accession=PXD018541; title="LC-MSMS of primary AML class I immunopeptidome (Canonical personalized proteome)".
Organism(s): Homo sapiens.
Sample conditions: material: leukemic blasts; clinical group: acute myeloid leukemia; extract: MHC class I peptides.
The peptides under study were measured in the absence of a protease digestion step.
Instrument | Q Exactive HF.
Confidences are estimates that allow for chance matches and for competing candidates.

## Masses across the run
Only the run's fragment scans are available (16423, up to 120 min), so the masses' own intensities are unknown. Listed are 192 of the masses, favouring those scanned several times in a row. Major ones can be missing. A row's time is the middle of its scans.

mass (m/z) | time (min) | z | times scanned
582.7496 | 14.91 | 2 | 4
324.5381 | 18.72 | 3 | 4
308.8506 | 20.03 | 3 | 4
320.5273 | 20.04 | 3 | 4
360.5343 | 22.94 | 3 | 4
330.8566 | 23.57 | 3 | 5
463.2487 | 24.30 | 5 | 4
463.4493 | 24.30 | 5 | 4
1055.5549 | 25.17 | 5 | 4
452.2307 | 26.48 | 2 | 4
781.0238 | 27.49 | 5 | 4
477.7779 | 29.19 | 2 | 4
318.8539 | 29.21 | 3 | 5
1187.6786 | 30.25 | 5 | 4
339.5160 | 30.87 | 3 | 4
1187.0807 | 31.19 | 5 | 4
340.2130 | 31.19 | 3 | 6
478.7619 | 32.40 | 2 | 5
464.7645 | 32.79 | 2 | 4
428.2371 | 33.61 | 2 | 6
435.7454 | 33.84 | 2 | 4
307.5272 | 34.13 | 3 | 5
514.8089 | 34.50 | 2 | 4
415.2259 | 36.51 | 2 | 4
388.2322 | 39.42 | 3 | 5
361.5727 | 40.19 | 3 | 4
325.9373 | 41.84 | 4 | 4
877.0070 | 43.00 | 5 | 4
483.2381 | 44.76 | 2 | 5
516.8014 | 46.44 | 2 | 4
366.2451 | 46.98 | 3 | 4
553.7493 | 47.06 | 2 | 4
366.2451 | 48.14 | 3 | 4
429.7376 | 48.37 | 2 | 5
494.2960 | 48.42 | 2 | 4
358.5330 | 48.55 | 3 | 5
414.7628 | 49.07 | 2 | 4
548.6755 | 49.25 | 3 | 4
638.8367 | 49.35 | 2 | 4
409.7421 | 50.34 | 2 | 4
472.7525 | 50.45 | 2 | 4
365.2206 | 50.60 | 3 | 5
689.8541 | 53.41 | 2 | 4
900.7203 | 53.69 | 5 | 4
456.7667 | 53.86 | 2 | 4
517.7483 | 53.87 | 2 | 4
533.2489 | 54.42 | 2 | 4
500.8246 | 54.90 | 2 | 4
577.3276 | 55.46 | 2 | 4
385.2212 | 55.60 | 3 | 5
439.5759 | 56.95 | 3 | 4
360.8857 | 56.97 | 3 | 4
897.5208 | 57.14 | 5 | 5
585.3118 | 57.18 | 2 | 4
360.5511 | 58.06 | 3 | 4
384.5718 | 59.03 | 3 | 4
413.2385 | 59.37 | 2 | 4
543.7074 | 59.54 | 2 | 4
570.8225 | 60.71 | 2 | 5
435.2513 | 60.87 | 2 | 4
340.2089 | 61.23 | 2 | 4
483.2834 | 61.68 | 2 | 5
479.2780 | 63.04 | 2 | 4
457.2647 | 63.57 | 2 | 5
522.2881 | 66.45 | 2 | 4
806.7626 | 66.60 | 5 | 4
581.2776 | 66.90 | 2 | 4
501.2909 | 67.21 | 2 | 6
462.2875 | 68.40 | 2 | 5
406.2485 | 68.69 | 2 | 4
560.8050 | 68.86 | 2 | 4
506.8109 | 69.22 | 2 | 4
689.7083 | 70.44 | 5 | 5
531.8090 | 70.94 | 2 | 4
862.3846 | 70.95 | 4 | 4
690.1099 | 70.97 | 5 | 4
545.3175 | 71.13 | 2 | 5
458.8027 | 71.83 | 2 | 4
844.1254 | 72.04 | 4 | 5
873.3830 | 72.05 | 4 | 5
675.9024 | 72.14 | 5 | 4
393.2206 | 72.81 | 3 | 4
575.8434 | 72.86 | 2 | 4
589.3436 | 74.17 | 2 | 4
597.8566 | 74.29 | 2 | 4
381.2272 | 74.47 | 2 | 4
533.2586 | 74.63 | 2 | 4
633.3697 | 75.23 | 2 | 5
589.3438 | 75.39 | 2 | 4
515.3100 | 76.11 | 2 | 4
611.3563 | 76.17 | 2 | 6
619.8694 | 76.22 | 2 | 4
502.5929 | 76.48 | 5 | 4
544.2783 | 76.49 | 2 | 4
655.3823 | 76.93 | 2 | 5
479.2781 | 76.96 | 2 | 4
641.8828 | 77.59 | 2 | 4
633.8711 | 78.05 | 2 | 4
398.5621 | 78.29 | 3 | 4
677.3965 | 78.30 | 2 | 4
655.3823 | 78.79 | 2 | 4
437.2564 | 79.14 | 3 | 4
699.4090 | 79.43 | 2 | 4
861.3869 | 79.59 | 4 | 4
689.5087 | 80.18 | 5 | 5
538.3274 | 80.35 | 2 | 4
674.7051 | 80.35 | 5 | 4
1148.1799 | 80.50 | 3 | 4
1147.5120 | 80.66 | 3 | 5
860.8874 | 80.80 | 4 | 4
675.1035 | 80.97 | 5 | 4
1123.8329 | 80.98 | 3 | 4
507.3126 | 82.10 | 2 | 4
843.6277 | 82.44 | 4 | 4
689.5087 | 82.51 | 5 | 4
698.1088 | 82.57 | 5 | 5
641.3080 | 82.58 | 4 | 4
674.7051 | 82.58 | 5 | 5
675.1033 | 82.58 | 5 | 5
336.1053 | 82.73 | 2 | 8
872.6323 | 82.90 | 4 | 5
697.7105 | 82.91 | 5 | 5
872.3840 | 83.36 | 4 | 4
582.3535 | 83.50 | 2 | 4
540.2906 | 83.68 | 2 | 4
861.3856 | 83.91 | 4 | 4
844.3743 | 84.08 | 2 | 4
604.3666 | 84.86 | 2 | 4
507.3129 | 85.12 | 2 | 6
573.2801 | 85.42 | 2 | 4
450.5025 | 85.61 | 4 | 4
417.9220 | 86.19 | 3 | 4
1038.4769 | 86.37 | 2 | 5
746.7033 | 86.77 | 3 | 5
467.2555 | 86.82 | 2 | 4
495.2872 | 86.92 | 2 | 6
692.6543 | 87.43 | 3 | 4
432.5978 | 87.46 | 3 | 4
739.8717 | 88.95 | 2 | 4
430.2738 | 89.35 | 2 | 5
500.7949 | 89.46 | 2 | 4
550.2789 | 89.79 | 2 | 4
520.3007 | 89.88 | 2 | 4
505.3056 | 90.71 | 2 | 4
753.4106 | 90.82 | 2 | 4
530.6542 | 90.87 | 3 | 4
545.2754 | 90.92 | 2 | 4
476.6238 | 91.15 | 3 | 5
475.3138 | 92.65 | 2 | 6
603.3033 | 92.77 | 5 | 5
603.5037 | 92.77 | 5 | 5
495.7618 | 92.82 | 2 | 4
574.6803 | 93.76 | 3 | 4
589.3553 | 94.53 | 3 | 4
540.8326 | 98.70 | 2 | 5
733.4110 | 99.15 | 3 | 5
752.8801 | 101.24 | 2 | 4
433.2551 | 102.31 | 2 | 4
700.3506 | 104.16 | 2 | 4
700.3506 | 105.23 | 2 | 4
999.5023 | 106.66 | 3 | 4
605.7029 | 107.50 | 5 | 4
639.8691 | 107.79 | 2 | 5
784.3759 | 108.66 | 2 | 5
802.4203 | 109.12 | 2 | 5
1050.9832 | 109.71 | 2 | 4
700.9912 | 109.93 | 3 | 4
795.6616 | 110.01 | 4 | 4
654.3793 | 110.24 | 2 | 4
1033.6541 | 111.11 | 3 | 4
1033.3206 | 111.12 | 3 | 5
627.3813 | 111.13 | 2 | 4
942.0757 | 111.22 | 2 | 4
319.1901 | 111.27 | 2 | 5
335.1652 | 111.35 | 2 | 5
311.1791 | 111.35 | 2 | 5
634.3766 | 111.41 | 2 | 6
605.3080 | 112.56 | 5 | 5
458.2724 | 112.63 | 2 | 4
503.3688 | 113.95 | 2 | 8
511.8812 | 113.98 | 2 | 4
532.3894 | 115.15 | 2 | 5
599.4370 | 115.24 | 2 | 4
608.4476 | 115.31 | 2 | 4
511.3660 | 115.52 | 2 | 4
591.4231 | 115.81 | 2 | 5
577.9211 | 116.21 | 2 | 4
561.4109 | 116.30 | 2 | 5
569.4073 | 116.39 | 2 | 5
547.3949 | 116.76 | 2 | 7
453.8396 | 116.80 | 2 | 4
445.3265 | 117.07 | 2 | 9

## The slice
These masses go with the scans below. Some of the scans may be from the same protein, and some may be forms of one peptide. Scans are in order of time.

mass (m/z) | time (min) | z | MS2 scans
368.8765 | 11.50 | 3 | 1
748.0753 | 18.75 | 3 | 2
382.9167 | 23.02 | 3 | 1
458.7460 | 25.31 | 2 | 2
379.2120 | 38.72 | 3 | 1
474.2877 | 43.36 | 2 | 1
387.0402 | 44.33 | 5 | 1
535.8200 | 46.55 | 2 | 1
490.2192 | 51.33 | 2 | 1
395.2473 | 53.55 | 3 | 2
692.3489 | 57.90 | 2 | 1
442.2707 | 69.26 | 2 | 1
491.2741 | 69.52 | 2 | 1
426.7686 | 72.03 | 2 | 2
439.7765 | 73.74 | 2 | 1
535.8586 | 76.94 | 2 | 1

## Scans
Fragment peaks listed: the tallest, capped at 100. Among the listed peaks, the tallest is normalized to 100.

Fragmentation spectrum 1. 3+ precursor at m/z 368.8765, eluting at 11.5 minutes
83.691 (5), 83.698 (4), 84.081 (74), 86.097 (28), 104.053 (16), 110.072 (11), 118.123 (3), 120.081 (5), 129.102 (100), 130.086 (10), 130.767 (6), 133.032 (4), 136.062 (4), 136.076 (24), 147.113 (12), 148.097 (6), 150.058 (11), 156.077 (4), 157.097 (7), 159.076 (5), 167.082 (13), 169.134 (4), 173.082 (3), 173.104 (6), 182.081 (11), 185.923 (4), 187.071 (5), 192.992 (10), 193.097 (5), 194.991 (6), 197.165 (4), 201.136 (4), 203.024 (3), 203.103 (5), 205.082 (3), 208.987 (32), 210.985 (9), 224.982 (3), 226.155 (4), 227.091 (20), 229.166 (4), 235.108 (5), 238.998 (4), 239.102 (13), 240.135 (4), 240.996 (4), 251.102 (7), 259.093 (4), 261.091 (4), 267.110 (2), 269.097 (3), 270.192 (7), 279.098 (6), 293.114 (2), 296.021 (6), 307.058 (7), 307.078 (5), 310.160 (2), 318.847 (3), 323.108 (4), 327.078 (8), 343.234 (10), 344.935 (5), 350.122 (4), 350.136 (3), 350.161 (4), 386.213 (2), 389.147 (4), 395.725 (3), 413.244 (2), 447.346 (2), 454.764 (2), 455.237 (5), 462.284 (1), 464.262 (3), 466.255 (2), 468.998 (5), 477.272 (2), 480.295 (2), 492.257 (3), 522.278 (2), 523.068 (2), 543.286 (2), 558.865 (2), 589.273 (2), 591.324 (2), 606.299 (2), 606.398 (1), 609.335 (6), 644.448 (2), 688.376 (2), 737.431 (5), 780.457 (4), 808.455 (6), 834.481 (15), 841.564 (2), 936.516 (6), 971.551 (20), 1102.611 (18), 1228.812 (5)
Annotated peaks:
129.102,a2
84.081,immonium K-17
834.481,y7
147.113,y1
110.072,immonium H
343.234,y3
130.086,y1-17
157.097,b2
609.335,y5
737.431,y6
240.135,b5-17^2
492.257,internal PKEH
591.324,y5-18
480.295,y4
688.376,internal PKEHPV
466.255,y8-17^2
462.284,y4-18
Proposed peptide: GVNPKEHPVK, probability 0.99

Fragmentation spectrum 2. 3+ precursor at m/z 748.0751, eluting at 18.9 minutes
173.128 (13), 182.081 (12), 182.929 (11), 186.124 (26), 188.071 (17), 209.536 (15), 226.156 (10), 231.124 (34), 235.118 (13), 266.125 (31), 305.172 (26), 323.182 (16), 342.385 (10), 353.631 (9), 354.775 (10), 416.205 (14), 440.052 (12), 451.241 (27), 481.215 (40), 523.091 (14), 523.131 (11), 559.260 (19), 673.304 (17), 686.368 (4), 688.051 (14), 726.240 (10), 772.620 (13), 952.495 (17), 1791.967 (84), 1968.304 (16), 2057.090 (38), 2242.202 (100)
Annotated peaks:
2242.202,precursor
1791.967,y15
2057.090,y17
451.241,b4
305.172,b3-18
186.124,b2
323.182,b3
182.081,y1
686.368,y17^3
Proposed peptide: GKHQPHKVTQYKKGKDSLY, probability 0.60

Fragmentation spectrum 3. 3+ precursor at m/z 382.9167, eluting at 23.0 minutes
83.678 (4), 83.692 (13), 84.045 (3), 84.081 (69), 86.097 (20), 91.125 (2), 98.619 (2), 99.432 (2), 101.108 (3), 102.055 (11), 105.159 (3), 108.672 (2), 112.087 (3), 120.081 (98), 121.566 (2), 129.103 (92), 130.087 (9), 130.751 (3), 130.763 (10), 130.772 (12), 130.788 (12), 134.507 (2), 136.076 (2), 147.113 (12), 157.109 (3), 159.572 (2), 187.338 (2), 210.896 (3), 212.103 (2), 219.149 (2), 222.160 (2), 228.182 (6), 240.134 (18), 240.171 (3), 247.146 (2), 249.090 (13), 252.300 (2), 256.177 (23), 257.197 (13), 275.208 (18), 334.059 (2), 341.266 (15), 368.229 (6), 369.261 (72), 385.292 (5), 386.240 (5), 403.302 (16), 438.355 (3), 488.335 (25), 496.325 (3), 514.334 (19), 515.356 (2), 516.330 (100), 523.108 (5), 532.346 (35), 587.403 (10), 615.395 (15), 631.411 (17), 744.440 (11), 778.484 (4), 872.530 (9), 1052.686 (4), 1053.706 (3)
Annotated peaks:
516.330,b4
120.081,b2-17^2
129.103,y1-18
369.261,b3
84.081,immonium K-17
532.346,y4
488.335,a4
256.177,b2
86.097,immonium L/I
514.334,y4-18
275.208,y2
631.411,y5
403.302,y3
341.266,a3
615.395,b5
257.197,y2-18
147.113,y1
744.440,b6
102.055,immonium E
587.403,a5
872.530,b7
130.087,y1-17
368.229,internal EKK-18
228.182,a2
386.240,internal EKK
385.292,y3-18
778.484,y6
101.108,immonium K
84.045,immonium E-18
112.087,immonium R-17
219.149,internal FV-28
247.146,internal FV
Proposed peptide: RVLFVEKKK, probability 0.99

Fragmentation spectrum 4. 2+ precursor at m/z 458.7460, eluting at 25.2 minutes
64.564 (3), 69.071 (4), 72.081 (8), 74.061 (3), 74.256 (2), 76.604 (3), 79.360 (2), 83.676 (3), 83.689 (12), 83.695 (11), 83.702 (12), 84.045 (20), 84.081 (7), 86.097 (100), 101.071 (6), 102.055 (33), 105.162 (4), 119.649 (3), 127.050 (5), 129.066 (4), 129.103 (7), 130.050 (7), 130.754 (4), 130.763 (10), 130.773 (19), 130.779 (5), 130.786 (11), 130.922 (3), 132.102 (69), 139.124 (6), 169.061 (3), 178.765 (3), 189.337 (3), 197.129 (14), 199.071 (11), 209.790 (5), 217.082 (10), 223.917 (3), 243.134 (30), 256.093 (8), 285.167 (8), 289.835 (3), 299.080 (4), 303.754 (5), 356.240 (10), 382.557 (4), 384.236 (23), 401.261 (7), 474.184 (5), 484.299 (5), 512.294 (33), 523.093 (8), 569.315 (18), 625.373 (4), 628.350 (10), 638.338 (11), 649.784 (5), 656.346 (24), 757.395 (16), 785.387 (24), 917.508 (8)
Annotated peaks:
86.097,immonium L/I
132.102,y1
102.055,immonium E
512.294,b4
243.134,y2-18
656.346,b6
785.387,b7
384.236,b3
84.045,immonium E-18
569.315,b5
757.395,a7
199.071,internal SE-18
638.338,b6-18
217.082,internal SE
356.240,a3
628.350,a6
285.167,b2
72.081,immonium V
101.071,immonium Q
484.299,a4
Proposed peptide: RQVQGSEI, probability 0.99

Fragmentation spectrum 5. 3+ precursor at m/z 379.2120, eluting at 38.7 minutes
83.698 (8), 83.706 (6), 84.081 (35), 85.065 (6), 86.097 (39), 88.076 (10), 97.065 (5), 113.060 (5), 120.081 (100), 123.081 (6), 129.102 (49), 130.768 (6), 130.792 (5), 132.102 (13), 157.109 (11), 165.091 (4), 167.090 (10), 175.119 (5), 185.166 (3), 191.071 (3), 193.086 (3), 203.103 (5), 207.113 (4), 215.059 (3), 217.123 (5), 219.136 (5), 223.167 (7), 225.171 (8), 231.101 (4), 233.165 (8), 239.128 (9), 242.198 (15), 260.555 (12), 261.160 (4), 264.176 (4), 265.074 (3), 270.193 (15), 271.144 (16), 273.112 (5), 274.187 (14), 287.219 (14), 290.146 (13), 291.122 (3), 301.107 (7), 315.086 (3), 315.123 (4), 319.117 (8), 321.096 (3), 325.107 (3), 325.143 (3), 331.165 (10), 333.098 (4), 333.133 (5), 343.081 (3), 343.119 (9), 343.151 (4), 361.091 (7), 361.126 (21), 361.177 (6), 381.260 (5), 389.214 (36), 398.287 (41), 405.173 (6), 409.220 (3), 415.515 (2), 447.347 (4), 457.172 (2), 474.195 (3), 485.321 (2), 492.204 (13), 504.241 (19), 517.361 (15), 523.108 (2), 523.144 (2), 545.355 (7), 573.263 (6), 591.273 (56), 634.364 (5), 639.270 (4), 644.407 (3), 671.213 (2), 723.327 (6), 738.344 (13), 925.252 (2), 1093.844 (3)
Annotated peaks:
120.081,immonium F
591.273,y5
398.287,b3
86.097,immonium L/I
389.214,y3
84.081,immonium K-17
504.241,y4
242.198,a2
517.361,a4
270.193,b2
274.187,y2
738.344,y6
545.355,b4
573.263,y5-18
381.260,b3-17
264.176,b4-18^2
474.195,internal SDDR
Proposed peptide: RIKFSDDRV, probability 0.99

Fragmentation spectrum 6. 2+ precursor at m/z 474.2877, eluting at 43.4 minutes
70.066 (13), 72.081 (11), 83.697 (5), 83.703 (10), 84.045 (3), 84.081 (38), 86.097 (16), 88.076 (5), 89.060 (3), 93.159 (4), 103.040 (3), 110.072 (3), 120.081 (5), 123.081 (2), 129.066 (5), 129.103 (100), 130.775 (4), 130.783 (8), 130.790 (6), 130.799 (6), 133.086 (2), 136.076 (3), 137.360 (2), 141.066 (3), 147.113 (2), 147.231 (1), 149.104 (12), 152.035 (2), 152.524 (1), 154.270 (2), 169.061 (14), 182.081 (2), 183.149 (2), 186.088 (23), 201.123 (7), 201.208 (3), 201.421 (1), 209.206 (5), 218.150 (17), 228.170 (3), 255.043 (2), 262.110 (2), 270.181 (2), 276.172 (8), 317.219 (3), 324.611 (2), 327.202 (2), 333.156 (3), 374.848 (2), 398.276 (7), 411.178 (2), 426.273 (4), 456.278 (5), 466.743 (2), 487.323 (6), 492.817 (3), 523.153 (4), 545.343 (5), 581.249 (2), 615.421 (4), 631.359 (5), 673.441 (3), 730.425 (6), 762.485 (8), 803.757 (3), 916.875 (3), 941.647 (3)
Annotated peaks:
84.081,immonium K-17
186.088,b2
218.150,y2
86.097,immonium L/I
169.061,b2-17
72.081,immonium V
762.485,y7
398.276,internal KGLV
201.123,y2-17
730.425,b7
487.323,y5
120.081,immonium F
631.359,b6
615.421,y6
84.045,immonium Q-17
317.219,y3
333.156,b3
270.181,internal GLV
Proposed peptide: GQFKGLVKA, probability 0.99

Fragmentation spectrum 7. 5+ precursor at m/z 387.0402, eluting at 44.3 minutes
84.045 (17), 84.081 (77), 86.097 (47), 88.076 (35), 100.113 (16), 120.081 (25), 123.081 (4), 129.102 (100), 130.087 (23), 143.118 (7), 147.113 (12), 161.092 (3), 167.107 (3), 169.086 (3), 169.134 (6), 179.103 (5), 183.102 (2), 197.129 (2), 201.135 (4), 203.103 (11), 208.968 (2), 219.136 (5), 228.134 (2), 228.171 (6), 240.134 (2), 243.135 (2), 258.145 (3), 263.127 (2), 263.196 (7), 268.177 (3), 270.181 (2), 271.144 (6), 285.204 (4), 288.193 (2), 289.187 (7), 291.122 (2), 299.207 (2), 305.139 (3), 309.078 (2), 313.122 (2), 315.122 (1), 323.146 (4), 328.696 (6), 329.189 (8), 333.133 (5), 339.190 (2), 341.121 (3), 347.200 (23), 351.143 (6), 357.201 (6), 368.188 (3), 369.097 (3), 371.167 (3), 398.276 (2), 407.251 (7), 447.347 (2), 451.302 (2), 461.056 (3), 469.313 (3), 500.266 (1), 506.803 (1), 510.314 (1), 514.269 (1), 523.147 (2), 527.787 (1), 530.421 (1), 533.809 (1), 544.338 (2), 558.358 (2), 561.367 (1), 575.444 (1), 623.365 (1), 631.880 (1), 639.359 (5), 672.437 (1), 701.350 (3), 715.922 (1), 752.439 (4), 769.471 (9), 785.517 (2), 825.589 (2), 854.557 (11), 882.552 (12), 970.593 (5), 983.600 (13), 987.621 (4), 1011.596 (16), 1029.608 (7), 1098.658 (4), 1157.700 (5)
Annotated peaks: none made
Proposed peptide: unknown

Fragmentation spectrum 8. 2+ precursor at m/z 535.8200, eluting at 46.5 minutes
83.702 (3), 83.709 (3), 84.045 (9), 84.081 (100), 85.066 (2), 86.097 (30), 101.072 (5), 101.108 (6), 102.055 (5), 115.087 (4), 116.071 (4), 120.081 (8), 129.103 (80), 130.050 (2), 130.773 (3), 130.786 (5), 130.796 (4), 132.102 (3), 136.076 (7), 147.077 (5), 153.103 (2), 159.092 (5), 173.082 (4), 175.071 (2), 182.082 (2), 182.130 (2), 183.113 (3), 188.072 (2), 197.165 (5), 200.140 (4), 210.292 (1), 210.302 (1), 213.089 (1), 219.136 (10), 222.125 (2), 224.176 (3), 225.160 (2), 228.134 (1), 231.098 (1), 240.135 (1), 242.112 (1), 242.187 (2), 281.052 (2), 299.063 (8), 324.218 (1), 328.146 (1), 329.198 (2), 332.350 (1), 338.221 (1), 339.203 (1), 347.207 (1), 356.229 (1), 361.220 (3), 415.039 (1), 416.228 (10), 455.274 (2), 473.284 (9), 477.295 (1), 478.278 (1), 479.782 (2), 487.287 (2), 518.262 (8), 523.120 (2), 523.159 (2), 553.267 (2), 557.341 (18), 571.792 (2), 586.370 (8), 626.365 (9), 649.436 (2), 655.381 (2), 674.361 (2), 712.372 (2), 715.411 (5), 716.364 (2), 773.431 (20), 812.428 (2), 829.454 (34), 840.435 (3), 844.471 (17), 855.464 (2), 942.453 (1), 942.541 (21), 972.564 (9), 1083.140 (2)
Annotated peaks:
84.081,immonium K-17
829.454,y7
86.097,immonium L/I
942.541,y8
473.284,y4
84.045,immonium E-18
586.370,y5
101.108,a1
715.411,y6
102.055,immonium E
101.072,immonium Q
132.102,y1
224.176,b2-18
242.187,b2
225.160,b2-17
812.428,y7-17
655.381,b6
455.274,y4-18
339.203,b3-17
356.229,b3
338.221,b3-18
Proposed peptide: KLNELGQRI, probability 0.99

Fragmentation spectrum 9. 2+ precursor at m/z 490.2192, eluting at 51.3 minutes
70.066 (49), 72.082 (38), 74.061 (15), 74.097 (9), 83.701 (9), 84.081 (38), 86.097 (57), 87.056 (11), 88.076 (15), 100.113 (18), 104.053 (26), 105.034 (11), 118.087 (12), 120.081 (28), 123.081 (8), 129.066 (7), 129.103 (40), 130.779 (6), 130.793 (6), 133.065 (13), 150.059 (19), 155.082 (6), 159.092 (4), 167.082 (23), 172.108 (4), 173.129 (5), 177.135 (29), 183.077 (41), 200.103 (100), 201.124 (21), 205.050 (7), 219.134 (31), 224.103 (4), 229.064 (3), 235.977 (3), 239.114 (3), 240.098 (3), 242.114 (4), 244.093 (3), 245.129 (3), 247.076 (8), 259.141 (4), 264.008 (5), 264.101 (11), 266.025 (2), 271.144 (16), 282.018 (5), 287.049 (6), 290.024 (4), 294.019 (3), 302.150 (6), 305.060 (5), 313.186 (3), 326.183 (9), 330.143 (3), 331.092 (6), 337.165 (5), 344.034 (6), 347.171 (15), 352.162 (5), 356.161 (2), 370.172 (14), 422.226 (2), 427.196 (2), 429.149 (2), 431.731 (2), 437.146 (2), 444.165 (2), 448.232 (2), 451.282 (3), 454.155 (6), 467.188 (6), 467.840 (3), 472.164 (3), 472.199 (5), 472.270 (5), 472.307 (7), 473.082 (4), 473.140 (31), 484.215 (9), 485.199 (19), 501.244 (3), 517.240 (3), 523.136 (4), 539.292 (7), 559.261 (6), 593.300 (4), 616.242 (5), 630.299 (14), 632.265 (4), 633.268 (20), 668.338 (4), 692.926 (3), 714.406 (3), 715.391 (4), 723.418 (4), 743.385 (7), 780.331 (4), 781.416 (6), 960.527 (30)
Annotated peaks:
200.103,b2
70.066,immonium P
183.077,b2-17
120.081,immonium F
104.053,immonium M
633.268,y6
150.059,y1
347.171,b3
370.172,internal PGSQ
87.056,immonium N
264.101,y2
484.215,b5-17
247.076,y2-17
302.150,internal FPG
616.242,y6-17
242.114,internal PGS
780.331,y7
172.108,a2
224.103,internal PGS-18
501.244,b5
330.143,b3-17
427.196,b4-17
Proposed peptide: AQFPGSQNM, probability 0.99

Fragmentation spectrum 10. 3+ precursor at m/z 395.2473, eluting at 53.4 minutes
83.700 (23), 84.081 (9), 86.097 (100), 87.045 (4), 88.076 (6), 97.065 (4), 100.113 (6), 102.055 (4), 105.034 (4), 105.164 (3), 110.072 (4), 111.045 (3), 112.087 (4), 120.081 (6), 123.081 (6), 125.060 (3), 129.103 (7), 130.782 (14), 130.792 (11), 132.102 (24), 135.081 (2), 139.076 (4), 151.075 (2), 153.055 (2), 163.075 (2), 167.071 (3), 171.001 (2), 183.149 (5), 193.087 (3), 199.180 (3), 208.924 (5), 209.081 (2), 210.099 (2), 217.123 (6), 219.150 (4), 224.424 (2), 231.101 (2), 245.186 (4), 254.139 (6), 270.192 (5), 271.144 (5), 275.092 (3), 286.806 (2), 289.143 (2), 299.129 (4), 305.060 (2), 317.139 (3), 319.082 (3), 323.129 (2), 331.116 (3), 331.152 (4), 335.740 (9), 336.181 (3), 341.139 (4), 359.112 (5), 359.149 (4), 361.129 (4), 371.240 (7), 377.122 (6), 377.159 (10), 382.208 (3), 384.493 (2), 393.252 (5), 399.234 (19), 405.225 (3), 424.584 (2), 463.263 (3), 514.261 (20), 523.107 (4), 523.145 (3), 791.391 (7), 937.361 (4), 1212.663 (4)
Annotated peaks:
86.097,immonium L/I
132.102,y1
514.261,b4
399.234,b3
335.740,y5^2
371.240,a3
270.192,b2
393.252,y6^2
245.186,y2
112.087,immonium R-17
102.055,immonium E
382.208,b3-17
405.225,b6-17^2
Proposed peptide: RIEDRRILI, probability 0.99

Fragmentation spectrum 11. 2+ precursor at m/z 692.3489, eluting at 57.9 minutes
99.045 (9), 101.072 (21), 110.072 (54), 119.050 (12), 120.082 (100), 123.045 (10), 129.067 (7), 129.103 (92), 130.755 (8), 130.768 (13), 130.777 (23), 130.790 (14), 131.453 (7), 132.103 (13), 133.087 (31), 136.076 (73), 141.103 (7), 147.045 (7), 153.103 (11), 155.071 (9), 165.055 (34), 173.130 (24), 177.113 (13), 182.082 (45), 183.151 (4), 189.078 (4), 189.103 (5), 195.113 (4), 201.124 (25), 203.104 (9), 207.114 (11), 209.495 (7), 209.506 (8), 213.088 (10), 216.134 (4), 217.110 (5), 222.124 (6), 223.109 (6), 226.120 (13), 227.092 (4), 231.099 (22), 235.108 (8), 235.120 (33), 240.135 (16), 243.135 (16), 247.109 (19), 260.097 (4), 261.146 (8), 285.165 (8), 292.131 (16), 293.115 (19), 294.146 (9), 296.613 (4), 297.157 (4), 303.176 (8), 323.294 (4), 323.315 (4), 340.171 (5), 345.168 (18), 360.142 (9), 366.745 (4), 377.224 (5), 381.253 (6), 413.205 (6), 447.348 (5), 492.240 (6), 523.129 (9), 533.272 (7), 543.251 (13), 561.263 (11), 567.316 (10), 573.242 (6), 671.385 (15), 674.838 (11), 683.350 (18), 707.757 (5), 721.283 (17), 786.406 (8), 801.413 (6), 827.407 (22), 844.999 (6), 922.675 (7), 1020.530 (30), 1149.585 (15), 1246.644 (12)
Annotated peaks: none made
Proposed peptide: no confident match

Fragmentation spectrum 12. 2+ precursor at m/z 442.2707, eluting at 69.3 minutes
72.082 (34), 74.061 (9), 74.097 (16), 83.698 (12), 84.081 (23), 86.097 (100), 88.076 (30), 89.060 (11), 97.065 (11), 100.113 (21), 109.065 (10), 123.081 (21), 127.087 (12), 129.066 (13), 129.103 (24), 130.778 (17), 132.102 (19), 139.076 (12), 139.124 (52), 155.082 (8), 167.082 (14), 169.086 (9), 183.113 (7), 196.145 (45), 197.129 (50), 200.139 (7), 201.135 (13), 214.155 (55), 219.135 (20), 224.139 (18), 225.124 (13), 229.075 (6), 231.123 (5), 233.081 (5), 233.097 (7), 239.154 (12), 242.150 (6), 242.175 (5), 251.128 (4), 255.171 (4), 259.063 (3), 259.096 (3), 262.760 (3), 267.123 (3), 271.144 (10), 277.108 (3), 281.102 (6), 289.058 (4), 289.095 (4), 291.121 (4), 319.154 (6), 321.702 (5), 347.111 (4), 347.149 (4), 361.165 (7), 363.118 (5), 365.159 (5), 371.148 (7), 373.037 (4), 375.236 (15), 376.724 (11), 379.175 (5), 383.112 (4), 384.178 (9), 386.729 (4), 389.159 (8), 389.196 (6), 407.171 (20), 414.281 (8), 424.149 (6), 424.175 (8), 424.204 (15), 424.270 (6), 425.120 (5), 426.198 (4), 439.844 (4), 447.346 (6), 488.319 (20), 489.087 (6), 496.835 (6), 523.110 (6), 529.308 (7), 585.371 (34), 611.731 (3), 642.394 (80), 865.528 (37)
Annotated peaks:
86.097,immonium L/I
642.394,y6
214.155,a2
585.371,y5
488.319,y4
219.135,y2
132.102,y1
224.139,b2-18
375.236,y3
225.124,b2-17
376.724,b7^2
242.150,b2
424.270,internal GPLR
321.702,y6^2
Proposed peptide: QIGPLRSL, probability 0.99

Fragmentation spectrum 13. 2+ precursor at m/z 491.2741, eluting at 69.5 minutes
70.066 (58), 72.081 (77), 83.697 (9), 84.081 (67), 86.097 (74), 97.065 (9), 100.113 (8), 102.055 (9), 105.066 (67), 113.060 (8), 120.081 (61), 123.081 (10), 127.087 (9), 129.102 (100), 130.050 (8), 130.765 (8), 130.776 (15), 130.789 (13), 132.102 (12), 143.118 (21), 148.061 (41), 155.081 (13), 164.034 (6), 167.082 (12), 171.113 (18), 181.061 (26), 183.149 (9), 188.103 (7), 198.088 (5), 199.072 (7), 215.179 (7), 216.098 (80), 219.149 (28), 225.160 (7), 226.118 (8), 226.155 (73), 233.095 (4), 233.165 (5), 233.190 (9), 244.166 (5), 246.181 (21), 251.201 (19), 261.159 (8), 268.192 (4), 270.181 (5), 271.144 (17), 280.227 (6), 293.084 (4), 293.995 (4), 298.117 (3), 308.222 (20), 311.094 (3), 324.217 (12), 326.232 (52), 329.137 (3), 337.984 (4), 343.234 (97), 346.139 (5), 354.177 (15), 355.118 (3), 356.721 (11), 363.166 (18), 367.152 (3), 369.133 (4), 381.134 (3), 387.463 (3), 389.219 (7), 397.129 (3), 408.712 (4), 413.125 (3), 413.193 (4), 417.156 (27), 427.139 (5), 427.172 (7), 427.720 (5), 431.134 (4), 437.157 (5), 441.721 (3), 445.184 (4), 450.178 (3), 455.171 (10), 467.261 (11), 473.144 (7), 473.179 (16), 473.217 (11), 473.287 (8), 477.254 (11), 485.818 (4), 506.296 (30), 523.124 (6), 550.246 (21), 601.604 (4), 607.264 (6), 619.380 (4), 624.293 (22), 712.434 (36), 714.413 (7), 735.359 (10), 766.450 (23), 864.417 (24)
Annotated peaks:
343.234,y3
216.098,b2
72.081,immonium V
86.097,immonium L/I
84.081,immonium K-17
120.081,immonium F
70.066,immonium P
506.296,y4
766.450,y6
246.181,y2
363.166,b3
389.219,internal QFL
188.103,a2
199.072,b2-17
198.088,b2-18
346.139,b3-17
619.380,y5
Proposed peptide: SQFLYPKV, probability 0.99

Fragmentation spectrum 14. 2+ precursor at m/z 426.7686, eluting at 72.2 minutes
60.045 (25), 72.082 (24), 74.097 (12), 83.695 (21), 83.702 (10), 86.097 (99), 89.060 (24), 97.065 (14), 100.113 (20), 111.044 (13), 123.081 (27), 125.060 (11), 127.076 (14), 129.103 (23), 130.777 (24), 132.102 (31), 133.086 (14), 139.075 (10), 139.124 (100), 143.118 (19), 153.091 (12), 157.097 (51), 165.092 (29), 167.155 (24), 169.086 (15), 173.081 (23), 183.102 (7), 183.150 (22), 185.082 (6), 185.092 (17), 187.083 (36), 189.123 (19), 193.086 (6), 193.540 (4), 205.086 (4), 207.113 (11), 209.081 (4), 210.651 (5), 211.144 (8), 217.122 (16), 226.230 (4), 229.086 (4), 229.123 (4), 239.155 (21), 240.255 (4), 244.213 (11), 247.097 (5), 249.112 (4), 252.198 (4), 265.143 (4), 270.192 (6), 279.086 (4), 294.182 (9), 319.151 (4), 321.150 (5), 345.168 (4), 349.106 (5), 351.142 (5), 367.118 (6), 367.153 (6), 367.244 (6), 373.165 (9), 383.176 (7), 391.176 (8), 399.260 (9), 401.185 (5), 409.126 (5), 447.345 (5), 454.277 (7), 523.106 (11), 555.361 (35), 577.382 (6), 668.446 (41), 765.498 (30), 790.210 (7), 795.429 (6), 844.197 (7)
Annotated peaks:
86.097,immonium L/I
157.097,a2
668.446,y6
555.361,y5
132.102,y1
765.498,y7
60.045,a1
189.123,y2
185.092,b2
399.260,y4
454.277,b4
367.244,internal PIR
577.382,internal PIRPL
Proposed peptide: SPIRPLGL, probability 0.99

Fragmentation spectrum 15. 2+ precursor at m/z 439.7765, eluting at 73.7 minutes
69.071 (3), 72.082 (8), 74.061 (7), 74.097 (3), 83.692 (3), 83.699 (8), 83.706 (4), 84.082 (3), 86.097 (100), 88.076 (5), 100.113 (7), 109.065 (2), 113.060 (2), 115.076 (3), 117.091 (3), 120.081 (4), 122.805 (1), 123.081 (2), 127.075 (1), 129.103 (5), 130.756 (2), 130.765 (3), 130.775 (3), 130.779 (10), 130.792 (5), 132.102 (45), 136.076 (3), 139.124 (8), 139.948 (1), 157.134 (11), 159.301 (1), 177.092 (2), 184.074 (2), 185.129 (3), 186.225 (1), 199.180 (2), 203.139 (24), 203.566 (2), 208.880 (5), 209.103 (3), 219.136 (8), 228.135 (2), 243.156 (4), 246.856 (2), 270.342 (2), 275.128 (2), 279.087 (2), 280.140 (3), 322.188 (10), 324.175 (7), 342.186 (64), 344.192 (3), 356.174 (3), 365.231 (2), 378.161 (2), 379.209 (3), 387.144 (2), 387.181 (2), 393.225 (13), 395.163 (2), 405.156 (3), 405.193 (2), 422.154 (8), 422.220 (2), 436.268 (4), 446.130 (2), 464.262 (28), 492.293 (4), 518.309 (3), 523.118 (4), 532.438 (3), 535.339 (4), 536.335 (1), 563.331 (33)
Annotated peaks:
86.097,immonium L/I
132.102,y1
563.331,b6
464.262,b5
203.139,y2
393.225,b4
157.134,a2
322.188,b3
72.082,immonium V
535.339,a6
436.268,a5
185.129,b2
209.103,internal HA
379.209,internal HAAV
280.140,internal HAA
365.231,a4
Proposed peptide: ALHAAVIAI, probability 0.99

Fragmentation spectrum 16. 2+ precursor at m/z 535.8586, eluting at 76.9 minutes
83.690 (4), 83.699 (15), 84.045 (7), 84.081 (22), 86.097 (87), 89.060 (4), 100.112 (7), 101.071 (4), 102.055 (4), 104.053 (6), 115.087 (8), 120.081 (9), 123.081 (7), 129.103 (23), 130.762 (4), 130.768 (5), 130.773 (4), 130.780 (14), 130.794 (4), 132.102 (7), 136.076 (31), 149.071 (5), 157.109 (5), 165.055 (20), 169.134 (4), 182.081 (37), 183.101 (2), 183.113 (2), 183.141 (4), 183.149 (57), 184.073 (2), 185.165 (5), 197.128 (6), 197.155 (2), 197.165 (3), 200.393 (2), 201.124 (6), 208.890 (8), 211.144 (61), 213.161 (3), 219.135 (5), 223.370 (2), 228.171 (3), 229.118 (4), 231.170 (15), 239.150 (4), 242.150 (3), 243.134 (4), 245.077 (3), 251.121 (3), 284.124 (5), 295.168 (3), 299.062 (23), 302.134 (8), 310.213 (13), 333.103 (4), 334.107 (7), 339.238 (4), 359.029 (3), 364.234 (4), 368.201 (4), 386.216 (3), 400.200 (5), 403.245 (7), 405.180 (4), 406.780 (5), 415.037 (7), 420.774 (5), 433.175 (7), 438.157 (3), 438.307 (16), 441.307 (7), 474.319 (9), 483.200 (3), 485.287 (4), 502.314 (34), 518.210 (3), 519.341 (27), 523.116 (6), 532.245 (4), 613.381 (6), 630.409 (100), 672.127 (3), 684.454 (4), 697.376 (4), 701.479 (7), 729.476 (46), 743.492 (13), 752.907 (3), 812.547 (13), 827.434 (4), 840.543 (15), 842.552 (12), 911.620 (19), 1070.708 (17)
Annotated peaks:
630.409,b5
86.097,immonium L/I
502.314,b4
84.081,immonium K-17
1070.708,precursor
438.307,internal VKPL
231.170,y2
840.543,b7
812.547,a7
310.213,internal PLV
120.081,immonium F
474.319,a4
441.307,y4
403.245,b3
132.102,y1
613.381,b5-17
420.774,b7^2
364.234,b6^2
339.238,internal KPL
485.287,b4-17
239.150,b2-17
213.161,y2-18
386.216,b3-17
Proposed peptide: RVFVKPLVL, probability 0.99

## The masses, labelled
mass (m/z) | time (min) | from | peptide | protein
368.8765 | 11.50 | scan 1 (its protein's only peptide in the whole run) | GVNPKEHPVK | C1D (rests on one peptide)
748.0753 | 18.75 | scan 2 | GKHQPHKVTQYKKGKDSLY (uncertain) | RPL36A (or a close relative), if the peptide is right
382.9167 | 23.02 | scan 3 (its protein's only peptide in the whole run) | RVLFVEKKK | MRPL33 (rests on one peptide)
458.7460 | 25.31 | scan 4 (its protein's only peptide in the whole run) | RQVQGSEI | VPS28 (rests on one peptide)
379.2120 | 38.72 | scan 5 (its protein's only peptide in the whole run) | RIKFSDDRV | LUC7L2 (rests on one peptide)
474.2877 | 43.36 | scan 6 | GQFKGLVKA | RRP12
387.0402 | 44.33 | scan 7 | unassigned | -
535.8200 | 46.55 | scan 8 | KLNELGQRI | ANKHD1
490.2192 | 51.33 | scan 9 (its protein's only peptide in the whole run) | AQFPGSQNM | MAML1 (rests on one peptide)
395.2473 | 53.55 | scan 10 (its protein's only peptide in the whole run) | RIEDRRILI | NCKAP1L (rests on one peptide)
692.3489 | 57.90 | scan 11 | unassigned | -
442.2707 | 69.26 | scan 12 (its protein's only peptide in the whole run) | QIGPLRSL | STAM2 (rests on one peptide)
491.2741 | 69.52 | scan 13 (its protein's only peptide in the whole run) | SQFLYPKV | JUND (rests on one peptide)
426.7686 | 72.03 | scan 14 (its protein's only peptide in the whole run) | SPIRPLGL | IFFO1 (rests on one peptide)
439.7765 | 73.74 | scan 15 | ALHAAVIAI | IQGAP1 (or a close relative)
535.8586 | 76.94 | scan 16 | RVFVKPLVL | XPO5